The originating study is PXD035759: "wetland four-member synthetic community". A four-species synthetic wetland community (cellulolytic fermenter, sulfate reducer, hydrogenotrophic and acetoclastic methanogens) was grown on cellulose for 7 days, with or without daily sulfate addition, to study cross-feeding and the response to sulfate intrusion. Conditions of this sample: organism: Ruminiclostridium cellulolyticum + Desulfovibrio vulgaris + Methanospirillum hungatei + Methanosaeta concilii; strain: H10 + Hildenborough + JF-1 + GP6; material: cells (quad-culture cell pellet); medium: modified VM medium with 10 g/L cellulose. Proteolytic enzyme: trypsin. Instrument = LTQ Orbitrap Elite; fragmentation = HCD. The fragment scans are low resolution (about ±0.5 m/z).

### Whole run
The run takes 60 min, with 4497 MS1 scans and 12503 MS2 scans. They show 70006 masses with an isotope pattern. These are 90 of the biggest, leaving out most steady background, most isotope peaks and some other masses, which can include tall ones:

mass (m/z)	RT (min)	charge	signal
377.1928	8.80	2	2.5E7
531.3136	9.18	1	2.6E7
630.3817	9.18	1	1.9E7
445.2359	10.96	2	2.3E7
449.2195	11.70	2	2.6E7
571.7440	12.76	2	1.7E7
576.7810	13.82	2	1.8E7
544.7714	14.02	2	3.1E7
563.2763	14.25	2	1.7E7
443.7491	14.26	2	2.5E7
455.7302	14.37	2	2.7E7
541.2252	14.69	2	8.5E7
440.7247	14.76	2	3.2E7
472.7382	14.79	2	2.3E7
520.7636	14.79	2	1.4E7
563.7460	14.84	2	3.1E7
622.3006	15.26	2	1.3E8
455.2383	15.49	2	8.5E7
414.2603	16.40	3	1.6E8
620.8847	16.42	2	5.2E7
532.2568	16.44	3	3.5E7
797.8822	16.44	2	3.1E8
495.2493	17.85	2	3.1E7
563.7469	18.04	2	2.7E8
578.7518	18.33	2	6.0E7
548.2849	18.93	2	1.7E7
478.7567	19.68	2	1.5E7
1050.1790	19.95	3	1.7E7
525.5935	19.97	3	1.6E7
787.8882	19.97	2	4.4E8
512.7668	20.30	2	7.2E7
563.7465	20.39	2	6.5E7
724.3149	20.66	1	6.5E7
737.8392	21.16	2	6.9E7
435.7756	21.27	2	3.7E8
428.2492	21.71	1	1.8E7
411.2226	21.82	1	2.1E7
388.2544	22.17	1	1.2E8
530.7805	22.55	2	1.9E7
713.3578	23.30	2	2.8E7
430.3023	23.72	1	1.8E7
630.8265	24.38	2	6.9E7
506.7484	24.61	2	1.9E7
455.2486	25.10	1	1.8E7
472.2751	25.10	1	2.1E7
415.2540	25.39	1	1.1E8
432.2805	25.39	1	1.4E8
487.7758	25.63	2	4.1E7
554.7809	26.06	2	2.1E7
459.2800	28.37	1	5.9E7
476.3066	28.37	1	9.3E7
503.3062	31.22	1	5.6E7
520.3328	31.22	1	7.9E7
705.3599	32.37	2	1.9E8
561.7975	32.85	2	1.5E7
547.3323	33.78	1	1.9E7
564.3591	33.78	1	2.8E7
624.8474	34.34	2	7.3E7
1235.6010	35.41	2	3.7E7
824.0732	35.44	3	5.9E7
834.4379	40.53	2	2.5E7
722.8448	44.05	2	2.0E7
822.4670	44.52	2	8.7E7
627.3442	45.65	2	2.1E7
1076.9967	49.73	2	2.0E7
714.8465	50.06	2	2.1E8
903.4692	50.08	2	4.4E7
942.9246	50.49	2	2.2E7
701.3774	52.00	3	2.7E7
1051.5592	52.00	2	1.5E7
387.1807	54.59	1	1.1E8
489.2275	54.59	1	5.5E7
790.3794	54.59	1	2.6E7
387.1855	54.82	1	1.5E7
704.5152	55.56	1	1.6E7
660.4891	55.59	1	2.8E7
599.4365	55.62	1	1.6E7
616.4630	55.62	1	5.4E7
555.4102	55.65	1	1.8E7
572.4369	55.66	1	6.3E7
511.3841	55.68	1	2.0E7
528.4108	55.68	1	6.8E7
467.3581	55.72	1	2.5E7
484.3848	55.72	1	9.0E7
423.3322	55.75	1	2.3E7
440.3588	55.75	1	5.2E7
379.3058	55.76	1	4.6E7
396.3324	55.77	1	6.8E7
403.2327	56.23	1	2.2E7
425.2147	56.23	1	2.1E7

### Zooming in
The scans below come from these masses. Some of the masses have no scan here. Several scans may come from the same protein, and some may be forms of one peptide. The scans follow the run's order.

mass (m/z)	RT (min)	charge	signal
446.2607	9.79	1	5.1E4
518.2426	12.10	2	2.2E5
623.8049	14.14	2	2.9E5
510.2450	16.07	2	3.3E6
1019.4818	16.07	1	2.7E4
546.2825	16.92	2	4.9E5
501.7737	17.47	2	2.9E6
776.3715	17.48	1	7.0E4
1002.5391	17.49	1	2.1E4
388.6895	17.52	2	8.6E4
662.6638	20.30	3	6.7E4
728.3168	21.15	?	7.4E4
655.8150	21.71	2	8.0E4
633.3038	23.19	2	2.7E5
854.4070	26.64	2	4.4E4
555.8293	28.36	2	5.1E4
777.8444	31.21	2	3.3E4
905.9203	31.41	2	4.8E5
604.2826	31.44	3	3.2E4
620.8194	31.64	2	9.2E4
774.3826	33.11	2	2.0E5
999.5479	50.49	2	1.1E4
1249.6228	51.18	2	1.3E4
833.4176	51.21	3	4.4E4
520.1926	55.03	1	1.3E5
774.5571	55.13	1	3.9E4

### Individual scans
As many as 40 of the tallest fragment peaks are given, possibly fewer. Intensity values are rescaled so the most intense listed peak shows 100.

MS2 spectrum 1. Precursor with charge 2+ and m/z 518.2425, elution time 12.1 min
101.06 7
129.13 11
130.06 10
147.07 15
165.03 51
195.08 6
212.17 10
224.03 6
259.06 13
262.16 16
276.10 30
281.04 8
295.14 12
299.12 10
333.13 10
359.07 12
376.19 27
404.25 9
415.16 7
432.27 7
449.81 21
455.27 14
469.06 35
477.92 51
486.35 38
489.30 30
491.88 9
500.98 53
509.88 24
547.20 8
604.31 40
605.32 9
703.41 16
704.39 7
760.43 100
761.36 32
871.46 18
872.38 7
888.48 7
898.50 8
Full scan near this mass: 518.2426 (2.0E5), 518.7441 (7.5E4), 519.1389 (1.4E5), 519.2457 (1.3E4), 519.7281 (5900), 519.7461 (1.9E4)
Proposed peptide: M[+15.9949]QGVDINDK
Assignment confidence: very strong, 99%
Alternative assignments: nothing close
From: DNA-directed RNA polymerase subunit beta' (rpoC, B8I5N3)
Peaks accounted for: y1 147.07; y2 262.16; y3 376.19; y4 489.30; y5 604.31; y6 703.41; y7 760.43; y8 888.48; b2 276.10; b3 333.13; b4 432.27; b5 547.20; y1-H2O 129.13; b2-NH3 259.06; b4-NH3 415.16; a4 404.25; y8-NH3 or b8-H2O 871.46; y5 13C 605.32; y6 13C 704.39; y7 13C 761.36

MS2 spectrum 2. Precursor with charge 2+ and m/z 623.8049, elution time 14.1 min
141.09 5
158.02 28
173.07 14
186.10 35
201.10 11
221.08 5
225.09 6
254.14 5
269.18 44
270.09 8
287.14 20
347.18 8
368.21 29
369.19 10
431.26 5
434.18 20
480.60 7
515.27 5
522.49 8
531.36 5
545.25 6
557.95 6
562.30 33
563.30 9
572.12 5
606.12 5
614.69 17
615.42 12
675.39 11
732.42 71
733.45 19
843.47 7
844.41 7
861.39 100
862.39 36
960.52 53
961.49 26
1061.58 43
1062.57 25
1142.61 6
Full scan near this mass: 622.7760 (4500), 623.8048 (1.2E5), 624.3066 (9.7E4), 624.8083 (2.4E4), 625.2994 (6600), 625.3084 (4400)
Proposed peptide: NATVEGIQSGRD
Assignment confidence: very strong, 99%
Alternative assignments: nothing close
From: SLH domain-containing protein (Ccel_0288, B8I595)
Peaks accounted for: y3 347.18; y4 434.18; y5 562.30; y6 675.39; y7 732.42; y8 861.39; y8++ 431.26; y9 960.52; y10 1061.58; y10++ 531.36; b2 186.10; b3 287.14; b5 515.27; y5-NH3 545.25; y8-H2O 843.47; y8-NH3 844.41; y10-H2O++ 522.49; b3-H2O 269.18; b4-H2O 368.21; a2 158.02; precursor-H2O++ 614.69; y5 13C 563.30; y7 13C 733.45; y8 13C 862.39; y9 13C 961.49; y10 13C 1062.57

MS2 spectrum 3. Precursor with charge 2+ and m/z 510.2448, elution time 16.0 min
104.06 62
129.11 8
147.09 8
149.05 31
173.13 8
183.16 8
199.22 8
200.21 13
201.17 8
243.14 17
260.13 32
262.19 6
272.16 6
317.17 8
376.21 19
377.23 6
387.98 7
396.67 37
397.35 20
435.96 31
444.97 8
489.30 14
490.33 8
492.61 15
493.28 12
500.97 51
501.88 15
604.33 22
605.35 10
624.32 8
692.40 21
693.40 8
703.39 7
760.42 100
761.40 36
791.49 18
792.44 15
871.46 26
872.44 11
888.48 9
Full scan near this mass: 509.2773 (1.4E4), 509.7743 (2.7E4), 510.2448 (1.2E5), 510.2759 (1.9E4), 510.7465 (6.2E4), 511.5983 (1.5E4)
Against scan 1, the neutral mass is about 16.00 Da lighter. Recurring here: scan 1's y1, y2, y3, y4, y5, y6, y7 and y8. Shifted by that mass: that scan's b2 to 260.13, b3 to 317.17.
Proposed peptide: MQGVDINDK
Assignment confidence: very strong, 99%
Alternative assignments: nothing close
From: DNA-directed RNA polymerase subunit beta' (rpoC, B8I5N3)
Peaks accounted for: y1 147.09; y2 262.19; y3 376.21; y4 489.30; y5 604.33; y6 703.39; y7 760.42; y8 888.48; y8++ 444.97; b2 260.13; b3 317.17; y1-H2O 129.11; y8-NH3 871.46; y8-H2O++ 435.96; b2-NH3 243.14; precursor-H2O++ 500.97; y3 13C 377.23; y5 13C 605.35; y7 13C 761.40; y8-NH3 13C 872.44

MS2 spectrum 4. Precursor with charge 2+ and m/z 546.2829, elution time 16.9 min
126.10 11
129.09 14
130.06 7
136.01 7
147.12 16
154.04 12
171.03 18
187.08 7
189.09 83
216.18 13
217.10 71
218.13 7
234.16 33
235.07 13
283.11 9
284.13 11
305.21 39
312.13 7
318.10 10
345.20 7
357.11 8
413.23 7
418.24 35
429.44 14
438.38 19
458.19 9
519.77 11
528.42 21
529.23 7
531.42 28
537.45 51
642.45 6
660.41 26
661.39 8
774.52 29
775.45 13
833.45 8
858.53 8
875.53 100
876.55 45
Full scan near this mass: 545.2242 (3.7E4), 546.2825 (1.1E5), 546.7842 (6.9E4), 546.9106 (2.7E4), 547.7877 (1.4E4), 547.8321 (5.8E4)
Proposed peptide: SETNELLASK
Assignment confidence: very strong, 99%
Alternative assignments: nothing close
From: DNA-directed RNA polymerase subunit beta' (rpoC, B8I5N3)
Peaks accounted for: y1 147.12; y2 234.16; y3 305.21; y4 418.24; y5 531.42; y6 660.41; y7 774.52; y8 875.53; y8++ 438.38; b2 217.10; b3 318.10; y1-H2O 129.09; y2-H2O 216.18; y6-H2O 642.45; y8-H2O++ 429.44; a2 189.09; precursor-H2O++ 537.45; y6 13C 661.39; y7 13C 775.45; y8 13C 876.55

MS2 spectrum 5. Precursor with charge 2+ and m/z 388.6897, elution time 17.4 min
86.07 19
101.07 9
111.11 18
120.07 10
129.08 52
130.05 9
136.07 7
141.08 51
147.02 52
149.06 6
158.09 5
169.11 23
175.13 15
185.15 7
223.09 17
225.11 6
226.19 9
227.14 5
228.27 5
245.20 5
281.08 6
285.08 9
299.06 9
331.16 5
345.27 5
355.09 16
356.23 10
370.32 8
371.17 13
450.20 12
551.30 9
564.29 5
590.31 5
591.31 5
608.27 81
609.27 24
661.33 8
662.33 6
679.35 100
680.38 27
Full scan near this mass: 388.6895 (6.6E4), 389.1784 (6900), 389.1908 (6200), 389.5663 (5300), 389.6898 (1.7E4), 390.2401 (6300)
Proposed peptide: PAGTGMSR
Assignment confidence: very strong, 99%
Alternative assignments: nothing close
From: DNA-directed RNA polymerase subunit beta' (rpoC, B8I5N3)
Peaks accounted for: y1 175.13; y4 450.20; y5 551.30; y6 608.27; y7 679.35; b2 169.11; b3 226.19; y1-NH3 158.09; y2-NH3 245.20; y6-H2O 590.31; y7-H2O 661.33; y7-H2O++ 331.16; a2 141.08; y6 13C 609.27; y7 13C 680.38

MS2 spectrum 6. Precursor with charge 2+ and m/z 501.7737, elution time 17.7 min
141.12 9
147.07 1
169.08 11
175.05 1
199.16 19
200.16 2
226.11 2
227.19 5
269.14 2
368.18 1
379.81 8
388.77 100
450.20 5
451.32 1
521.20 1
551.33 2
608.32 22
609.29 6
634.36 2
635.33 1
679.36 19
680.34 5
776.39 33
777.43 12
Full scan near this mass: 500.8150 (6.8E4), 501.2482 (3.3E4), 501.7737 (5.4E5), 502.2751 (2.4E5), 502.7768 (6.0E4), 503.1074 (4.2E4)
Relative to scan 5, this peptide measures about 226.17 Da heavier. The peaks in common include that scan's y1, y4, y5, y6 and y7.
Proposed peptide: LIPAGTGMSR
Assignment confidence: very strong, 99%
Alternative assignments: nothing close
From: DNA-directed RNA polymerase subunit beta' (rpoC, B8I5N3)
Peaks accounted for: y1 175.05; y4 450.20; y5 551.33; y6 608.32; y7 679.36; y8 776.39; y8++ 388.77; b2 227.19; y8-H2O++ 379.81; a2 199.16; y4 13C 451.32; y6 13C 609.29; y7 13C 680.34; y8 13C 777.43

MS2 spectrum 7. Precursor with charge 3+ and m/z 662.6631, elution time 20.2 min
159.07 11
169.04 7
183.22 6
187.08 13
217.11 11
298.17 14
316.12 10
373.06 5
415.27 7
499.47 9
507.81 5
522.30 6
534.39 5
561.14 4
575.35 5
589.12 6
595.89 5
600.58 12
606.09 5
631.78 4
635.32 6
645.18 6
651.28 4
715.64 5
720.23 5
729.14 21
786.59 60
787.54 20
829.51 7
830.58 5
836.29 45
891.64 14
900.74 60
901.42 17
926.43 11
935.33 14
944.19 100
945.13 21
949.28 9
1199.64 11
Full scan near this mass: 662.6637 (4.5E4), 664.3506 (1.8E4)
Proposed peptide: VSEVDEQGQALN[+0.9840]TDRPVK
Assignment confidence: moderate, 70%
Alternative assignments: VSEVDEQGQ[+0.9840]ALNTDRPVK, very weak, 15%
From: SLH domain-containing protein (Ccel_0288, B8I595)
Peaks accounted for (first sequence): y4 499.47; y6 715.64; y9++ 507.81; y11 1199.64; y11++ 600.58; y13++ 729.14; y14++ 786.59; y15++ 836.29; y16++ 900.74; y17++ 944.19; b2 187.08; b3 316.12; b4 415.27; b10++ 522.30; y8-NH3 926.43; y16-H2O++ 891.64; b2-H2O 169.04; b3-H2O 298.17; a2 159.07; y17-H2O++ or y17-NH3++ 935.33

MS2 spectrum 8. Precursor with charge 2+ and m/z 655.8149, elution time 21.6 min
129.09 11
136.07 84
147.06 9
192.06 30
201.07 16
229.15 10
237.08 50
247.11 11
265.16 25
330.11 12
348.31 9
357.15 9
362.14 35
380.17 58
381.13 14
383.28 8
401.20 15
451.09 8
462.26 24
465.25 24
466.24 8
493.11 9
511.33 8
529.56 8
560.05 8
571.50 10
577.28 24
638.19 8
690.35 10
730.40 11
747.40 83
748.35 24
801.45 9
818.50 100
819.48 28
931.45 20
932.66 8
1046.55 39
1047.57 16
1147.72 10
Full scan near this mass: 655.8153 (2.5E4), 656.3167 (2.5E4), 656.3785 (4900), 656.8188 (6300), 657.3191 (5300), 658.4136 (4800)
Proposed peptide: YTDIAGLDNNSK
Assignment confidence: very strong, 99%
Alternative assignments: nothing close
From: SLH domain-containing protein (Ccel_0288, B8I595)
Peaks accounted for: y1 147.06; y3 348.31; y4 462.26; y5 577.28; y6 690.35; y7 747.40; y8 818.50; y9 931.45; y10 1046.55; y11 1147.72; b2 265.16; b3 380.17; y1-H2O 129.09; y7-NH3 730.40; y8-NH3 801.45; b2-H2O 247.11; b3-H2O 362.14; a2 237.08; a4 465.25; b3 13C 381.13; y7 13C 748.35; y8 13C 819.48; y10 13C 1047.57

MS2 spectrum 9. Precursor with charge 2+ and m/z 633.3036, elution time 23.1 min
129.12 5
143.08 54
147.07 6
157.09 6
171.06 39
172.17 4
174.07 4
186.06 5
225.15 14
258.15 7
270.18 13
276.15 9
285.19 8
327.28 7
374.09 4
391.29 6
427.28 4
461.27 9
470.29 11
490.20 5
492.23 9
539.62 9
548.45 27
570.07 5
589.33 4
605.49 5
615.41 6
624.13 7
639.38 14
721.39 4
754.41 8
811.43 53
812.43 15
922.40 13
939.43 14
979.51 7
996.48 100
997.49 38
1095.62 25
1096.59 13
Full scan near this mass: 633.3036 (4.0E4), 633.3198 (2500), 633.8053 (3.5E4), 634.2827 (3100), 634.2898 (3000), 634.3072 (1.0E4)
Proposed peptide: GIVGQGDFTDEK
Assignment confidence: very strong, 99%
Alternative assignments: nothing close
From: SLH domain-containing protein (Ccel_0288, B8I595)
Peaks accounted for: y1 147.07; y2 276.15; y3 391.29; y4 492.23; y5 639.38; y6 754.41; y7 811.43; y8 939.43; y8++ 470.29; y9 996.48; y10 1095.62; y10++ 548.45; b2 171.06; b3 270.18; b4 327.28; y1-H2O 129.12; y2-H2O 258.15; y8-NH3 922.40; y8-H2O++ 461.27; y9-NH3 979.51; a2 143.08; a5 427.28; y7 13C 812.43; y9 13C 997.49; y10 13C 1096.59

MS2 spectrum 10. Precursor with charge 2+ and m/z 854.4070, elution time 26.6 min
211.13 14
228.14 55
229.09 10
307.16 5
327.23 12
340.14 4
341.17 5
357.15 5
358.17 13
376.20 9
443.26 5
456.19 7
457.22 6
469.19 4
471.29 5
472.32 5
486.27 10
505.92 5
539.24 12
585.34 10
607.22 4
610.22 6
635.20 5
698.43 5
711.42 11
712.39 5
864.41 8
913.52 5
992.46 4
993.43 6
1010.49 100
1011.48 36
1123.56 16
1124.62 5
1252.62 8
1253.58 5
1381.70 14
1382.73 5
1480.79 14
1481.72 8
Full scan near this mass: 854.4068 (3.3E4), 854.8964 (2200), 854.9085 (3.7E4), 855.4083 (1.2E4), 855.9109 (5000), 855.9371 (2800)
Proposed peptide: VQVEEIPSDTAYNDK
Assignment confidence: very strong, 99%
Alternative assignments: nothing close
From: Extracellular solute-binding protein family 1 (Ccel_3246, B8I0X9)
Peaks accounted for: y3 376.20; y4 539.24; y5 610.22; y6 711.42; y8 913.52; y9 1010.49; y9++ 505.92; y10 1123.56; y11 1252.62; y12 1381.70; y13 1480.79; b2 228.14; b3 327.23; b4 456.19; b5 585.34; b6 698.43; y3-H2O 358.17; y9-H2O 992.46; y9-NH3 993.43; b2-NH3 211.13; b8-H2O 864.41; y6 13C 712.39; y9 13C 1011.48; y10 13C 1124.62; y11 13C 1253.58; y12 13C 1382.73; y13 13C 1481.72

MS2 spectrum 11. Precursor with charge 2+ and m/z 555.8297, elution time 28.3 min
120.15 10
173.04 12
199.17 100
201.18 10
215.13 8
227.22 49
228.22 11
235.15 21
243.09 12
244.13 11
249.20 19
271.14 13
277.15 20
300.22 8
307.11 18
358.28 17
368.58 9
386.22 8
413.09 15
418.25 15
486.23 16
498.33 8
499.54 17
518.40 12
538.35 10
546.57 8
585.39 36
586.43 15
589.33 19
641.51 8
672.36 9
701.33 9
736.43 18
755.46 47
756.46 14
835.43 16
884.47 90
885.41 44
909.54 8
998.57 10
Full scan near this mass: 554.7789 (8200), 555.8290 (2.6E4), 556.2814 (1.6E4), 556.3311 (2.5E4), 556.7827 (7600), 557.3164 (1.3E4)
Proposed peptide: LLEGIVQNPK
Assignment confidence: very strong, 99%
Alternative assignments: nothing close
From: Amino acid adenylation domain protein (Ccel_0980, B8I982)
Peaks accounted for: y2 244.13; y3 358.28; y4 486.23; y5 585.39; y7 755.46; y8 884.47; y9++ 499.54; b2 227.22; b4 413.09; b7-NH3 736.43; a2 199.17; a5 498.33; y5 13C 586.43; y7 13C 756.46; y8 13C 885.41

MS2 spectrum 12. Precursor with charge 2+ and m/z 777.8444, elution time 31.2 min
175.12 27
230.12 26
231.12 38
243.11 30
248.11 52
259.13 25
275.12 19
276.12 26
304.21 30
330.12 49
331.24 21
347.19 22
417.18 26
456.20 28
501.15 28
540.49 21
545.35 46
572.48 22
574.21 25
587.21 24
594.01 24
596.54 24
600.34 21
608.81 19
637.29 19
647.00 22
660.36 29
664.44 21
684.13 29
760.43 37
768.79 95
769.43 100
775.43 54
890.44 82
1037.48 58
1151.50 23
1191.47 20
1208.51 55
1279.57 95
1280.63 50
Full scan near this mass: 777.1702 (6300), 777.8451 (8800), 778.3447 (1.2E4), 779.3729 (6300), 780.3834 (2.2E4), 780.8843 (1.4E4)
Proposed peptide: QFAGNFDDDQLER
Assignment confidence: very strong, 99%
Alternative assignments: nothing close
From: Peptidase U32 (Ccel_0176, B8I4L0)
Peaks accounted for: y1 175.12; y2 304.21; y3 417.18; y4 545.35; y5 660.36; y6 775.43; y7 890.44; y8 1037.48; y9 1151.50; y10 1208.51; y11 1279.57; b2 276.12; b3 347.19; y10-NH3 1191.47; b2-NH3 259.13; b3-NH3 330.12; b5-NH3 501.15; a2 248.11; a6 637.29; precursor-H2O++ 768.79; y11 13C 1280.63

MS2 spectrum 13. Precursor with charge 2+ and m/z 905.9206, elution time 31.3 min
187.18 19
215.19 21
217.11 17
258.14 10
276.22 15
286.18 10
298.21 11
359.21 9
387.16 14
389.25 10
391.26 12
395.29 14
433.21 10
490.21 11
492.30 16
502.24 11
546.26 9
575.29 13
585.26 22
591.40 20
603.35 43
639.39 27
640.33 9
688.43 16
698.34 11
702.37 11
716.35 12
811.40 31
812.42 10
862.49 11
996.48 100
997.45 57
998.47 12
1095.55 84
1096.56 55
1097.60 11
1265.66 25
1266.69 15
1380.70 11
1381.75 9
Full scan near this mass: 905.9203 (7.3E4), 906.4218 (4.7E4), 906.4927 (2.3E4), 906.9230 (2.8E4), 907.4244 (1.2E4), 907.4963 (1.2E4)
Compared with scan 9, this peptide measures about 545.23 Da heavier. Recurring here: scan 9's y2, y3, y4, y5, y7, y9 and y10. Shifted by that mass: scan 9's b2 to 716.35 (b7 here).
Proposed peptide: ITDTDGIVGQGDFTDEK
Assignment confidence: very strong, 99%
Alternative assignments: nothing close
From: SLH domain-containing protein (Ccel_0288, B8I595)
Peaks accounted for: y2 276.22; y3 391.26; y4 492.30; y5 639.39; y7 811.40; y9 996.48; y10 1095.55; y12 1265.66; y13 1380.70; b2 215.19; b5 546.26; b6 603.35; b7 716.35; y2-H2O 258.14; b6-H2O 585.26; b7-H2O 698.34; a2 187.18; a6 575.29; a7 688.43; y5 13C 640.33; y7 13C 812.42; y9 13C 997.45; y10 13C 1096.56; y12 13C 1266.69; y13 13C 1381.75

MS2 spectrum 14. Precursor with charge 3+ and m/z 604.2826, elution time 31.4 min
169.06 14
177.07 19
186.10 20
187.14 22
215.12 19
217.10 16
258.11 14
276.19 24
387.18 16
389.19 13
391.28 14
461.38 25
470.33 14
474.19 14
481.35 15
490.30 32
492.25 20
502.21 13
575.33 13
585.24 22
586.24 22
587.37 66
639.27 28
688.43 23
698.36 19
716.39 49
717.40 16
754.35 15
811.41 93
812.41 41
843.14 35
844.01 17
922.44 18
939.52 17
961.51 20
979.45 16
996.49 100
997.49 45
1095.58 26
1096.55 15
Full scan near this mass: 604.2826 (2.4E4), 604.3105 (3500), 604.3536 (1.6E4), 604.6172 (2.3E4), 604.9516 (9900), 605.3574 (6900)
The same neutral mass as scan 13, at another charge and at about the same time. The peaks in common include scan 13's b7, y2, y3, y4, y5, y7, y9 and y10.
Proposed peptide: ITDTDGIVGQGDFTDEK
Assignment confidence: very strong, 99%
Alternative assignments: nothing close
From: SLH domain-containing protein (Ccel_0288, B8I595)
Peaks accounted for: y2 276.19; y3 391.28; y4 492.25; y5 639.27; y6 754.35; y7 811.41; y8 939.52; y8++ 470.33; y9 996.49; y10 1095.58; b2 215.12; b7 716.39; y2-H2O 258.11; y4-H2O 474.19; y8-NH3 922.44; y8-H2O++ 461.38; y9-NH3 979.45; b6-H2O 585.24; b7-H2O 698.36; a2 187.14; a6 575.33; a7 688.43; b7 13C 717.40; y7 13C 812.41; y9 13C 997.49; y10 13C 1096.55

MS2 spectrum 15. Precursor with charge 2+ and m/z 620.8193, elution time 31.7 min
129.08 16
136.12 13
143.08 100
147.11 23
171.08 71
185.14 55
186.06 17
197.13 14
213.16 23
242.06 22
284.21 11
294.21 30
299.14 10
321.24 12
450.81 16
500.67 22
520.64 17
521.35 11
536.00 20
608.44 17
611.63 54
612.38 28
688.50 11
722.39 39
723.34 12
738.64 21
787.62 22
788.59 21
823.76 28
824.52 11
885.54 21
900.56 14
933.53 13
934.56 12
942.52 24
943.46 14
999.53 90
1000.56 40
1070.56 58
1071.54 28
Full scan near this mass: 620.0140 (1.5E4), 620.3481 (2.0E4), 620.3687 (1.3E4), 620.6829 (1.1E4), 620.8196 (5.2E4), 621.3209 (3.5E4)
Proposed peptide: GLAGGYNSNIFK
Assignment confidence: very strong, 99%
Alternative assignments: nothing close
From: ATP synthase gamma chain (atpG, B8I578)
Peaks accounted for: y1 147.11; y2 294.21; y4 521.35; y5 608.44; y6 722.39; y7 885.54; y8 942.52; y9 999.53; y10 1070.56; y10++ 536.00; b2 171.08; b3 242.06; b4 299.14; y1-H2O 129.08; a2 143.08; precursor-H2O++ 611.63; imm. Y 136.12; y6 13C 723.34; y8 13C 943.46; y9 13C 1000.56; y10 13C 1071.54

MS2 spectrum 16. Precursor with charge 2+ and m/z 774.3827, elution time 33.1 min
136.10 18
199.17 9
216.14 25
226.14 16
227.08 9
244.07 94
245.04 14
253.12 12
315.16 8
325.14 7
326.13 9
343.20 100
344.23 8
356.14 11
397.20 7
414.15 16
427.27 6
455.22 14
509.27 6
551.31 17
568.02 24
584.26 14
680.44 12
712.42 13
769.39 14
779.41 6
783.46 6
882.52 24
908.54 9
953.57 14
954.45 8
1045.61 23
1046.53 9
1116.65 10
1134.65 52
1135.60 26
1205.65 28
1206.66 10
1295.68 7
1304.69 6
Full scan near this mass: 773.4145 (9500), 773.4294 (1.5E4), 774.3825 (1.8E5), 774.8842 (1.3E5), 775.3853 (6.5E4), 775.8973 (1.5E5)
Proposed peptide: NEVAPEEVEKGLYA
Assignment confidence: very strong, 99%
Alternative assignments: nothing close
From: SLH domain-containing protein (Ccel_0288, B8I595)
Peaks accounted for: y2 253.12; y5 551.31; y6 680.44; y7 779.41; y8 908.54; y10 1134.65; y10++ 568.02; y11 1205.65; y12 1304.69; b2 244.07; b3 343.20; b4 414.15; b7 769.39; b12 1295.68; y10-H2O 1116.65; b2-H2O 226.14; b3-H2O 325.14; b3-NH3 326.13; b4-NH3 397.20; a2 216.14; a3 315.16; imm. Y 136.10; y10 13C 1135.60; y11 13C 1206.66

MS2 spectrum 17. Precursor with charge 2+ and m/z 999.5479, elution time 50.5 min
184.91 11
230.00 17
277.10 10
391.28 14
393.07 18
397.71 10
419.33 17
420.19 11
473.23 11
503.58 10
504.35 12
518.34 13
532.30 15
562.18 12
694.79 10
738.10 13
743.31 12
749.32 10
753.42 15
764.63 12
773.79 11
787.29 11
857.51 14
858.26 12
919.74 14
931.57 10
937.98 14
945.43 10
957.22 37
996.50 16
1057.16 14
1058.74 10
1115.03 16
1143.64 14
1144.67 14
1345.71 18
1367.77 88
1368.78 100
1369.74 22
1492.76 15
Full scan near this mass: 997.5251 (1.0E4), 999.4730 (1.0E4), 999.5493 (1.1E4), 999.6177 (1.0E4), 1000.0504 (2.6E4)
Proposed peptide: LAAYIVPNVTVPEVDELR
Assignment confidence: moderate, 75%
Alternative assignments: nothing close
From: Amino acid adenylation domain protein (Ccel_0980, B8I982), if the peptide is right
Peaks accounted for: y7 857.51; y12 1367.77; b4 419.33; y6-NH3 743.31; a4 391.28; a5 504.35; y4 or b5 532.30

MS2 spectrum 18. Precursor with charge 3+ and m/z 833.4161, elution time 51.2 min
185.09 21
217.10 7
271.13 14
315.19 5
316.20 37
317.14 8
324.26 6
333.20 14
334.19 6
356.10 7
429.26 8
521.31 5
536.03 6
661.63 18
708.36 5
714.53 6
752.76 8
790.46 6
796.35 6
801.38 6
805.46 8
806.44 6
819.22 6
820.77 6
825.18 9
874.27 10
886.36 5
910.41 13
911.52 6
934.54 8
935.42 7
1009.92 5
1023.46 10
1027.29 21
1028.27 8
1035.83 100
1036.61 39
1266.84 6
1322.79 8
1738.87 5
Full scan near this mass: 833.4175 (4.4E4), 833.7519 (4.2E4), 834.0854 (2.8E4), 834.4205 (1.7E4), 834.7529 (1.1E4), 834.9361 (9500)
Proposed peptide: ALMIPPEPQQQELLNNFSDWK
Assignment confidence: strong, 90%
Alternative assignments: nothing close
From: SLH domain-containing protein (Ccel_0288, B8I595)
Peaks accounted for: y2 333.20; y6 796.35; y7 910.41; y8 1023.46; y13++ 825.18; y14++ 874.27; y17++ 1035.83; b2 185.09; b3 316.20; b4 429.26; y2-H2O 315.19; y17-NH3++ 1027.29; y7 13C 911.52

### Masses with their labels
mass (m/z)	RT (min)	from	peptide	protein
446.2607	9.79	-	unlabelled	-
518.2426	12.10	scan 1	M[+15.9949]QGVDINDK	rpoC
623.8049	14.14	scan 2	NATVEGIQSGRD	SLH domain-containing protein (B8I595)
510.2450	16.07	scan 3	MQGVDINDK	rpoC
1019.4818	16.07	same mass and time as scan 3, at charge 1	MQGVDINDK	rpoC
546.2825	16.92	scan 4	SETNELLASK	rpoC
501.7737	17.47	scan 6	LIPAGTGMSR	rpoC
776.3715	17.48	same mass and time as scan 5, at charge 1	PAGTGMSR	rpoC
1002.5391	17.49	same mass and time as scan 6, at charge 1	LIPAGTGMSR	rpoC
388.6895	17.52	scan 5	PAGTGMSR	rpoC
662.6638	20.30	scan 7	VSEVDEQGQALN[+0.9840]TDRPVK (site uncertain)	SLH domain-containing protein (B8I595)
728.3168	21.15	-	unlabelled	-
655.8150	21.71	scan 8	YTDIAGLDNNSK	SLH domain-containing protein (B8I595)
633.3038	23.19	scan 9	GIVGQGDFTDEK	SLH domain-containing protein (B8I595)
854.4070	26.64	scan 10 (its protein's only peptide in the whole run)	VQVEEIPSDTAYNDK	Extracellular solute-binding protein family 1 (B8I0X9) (rests on one peptide)
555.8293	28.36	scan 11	LLEGIVQNPK	Amino acid adenylation domain protein (B8I982)
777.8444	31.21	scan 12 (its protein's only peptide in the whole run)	QFAGNFDDDQLER	Peptidase U32 (B8I4L0) (rests on one peptide)
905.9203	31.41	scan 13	ITDTDGIVGQGDFTDEK	SLH domain-containing protein (B8I595)
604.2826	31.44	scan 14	ITDTDGIVGQGDFTDEK	SLH domain-containing protein (B8I595)
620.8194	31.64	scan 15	GLAGGYNSNIFK	atpG
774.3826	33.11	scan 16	NEVAPEEVEKGLYA	SLH domain-containing protein (B8I595)
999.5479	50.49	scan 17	LAAYIVPNVTVPEVDELR (uncertain)	Amino acid adenylation domain protein (B8I982), if the peptide is right
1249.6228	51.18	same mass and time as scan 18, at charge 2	ALMIPPEPQQQELLNNFSDWK	SLH domain-containing protein (B8I595)
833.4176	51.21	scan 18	ALMIPPEPQQQELLNNFSDWK	SLH domain-containing protein (B8I595)
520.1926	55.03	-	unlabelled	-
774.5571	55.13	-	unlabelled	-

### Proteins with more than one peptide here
- Scans 1, 3, 4, 5 and 6: 4 peptides of DNA-directed RNA polymerase subunit beta' (rpoC, B8I5N3). These scans cover residues 831-840, 1036-1044 and 1149-1158 of its 1169 residues.
- Scans 2, 7, 8, 9, 13, 14, 16 and 18: 7 peptides of SLH domain-containing protein (Ccel_0288, B8I595). These scans cover residues 60-71, 113-130, 191-211, 270-281, 373-386 and 765-781 of its 906 residues.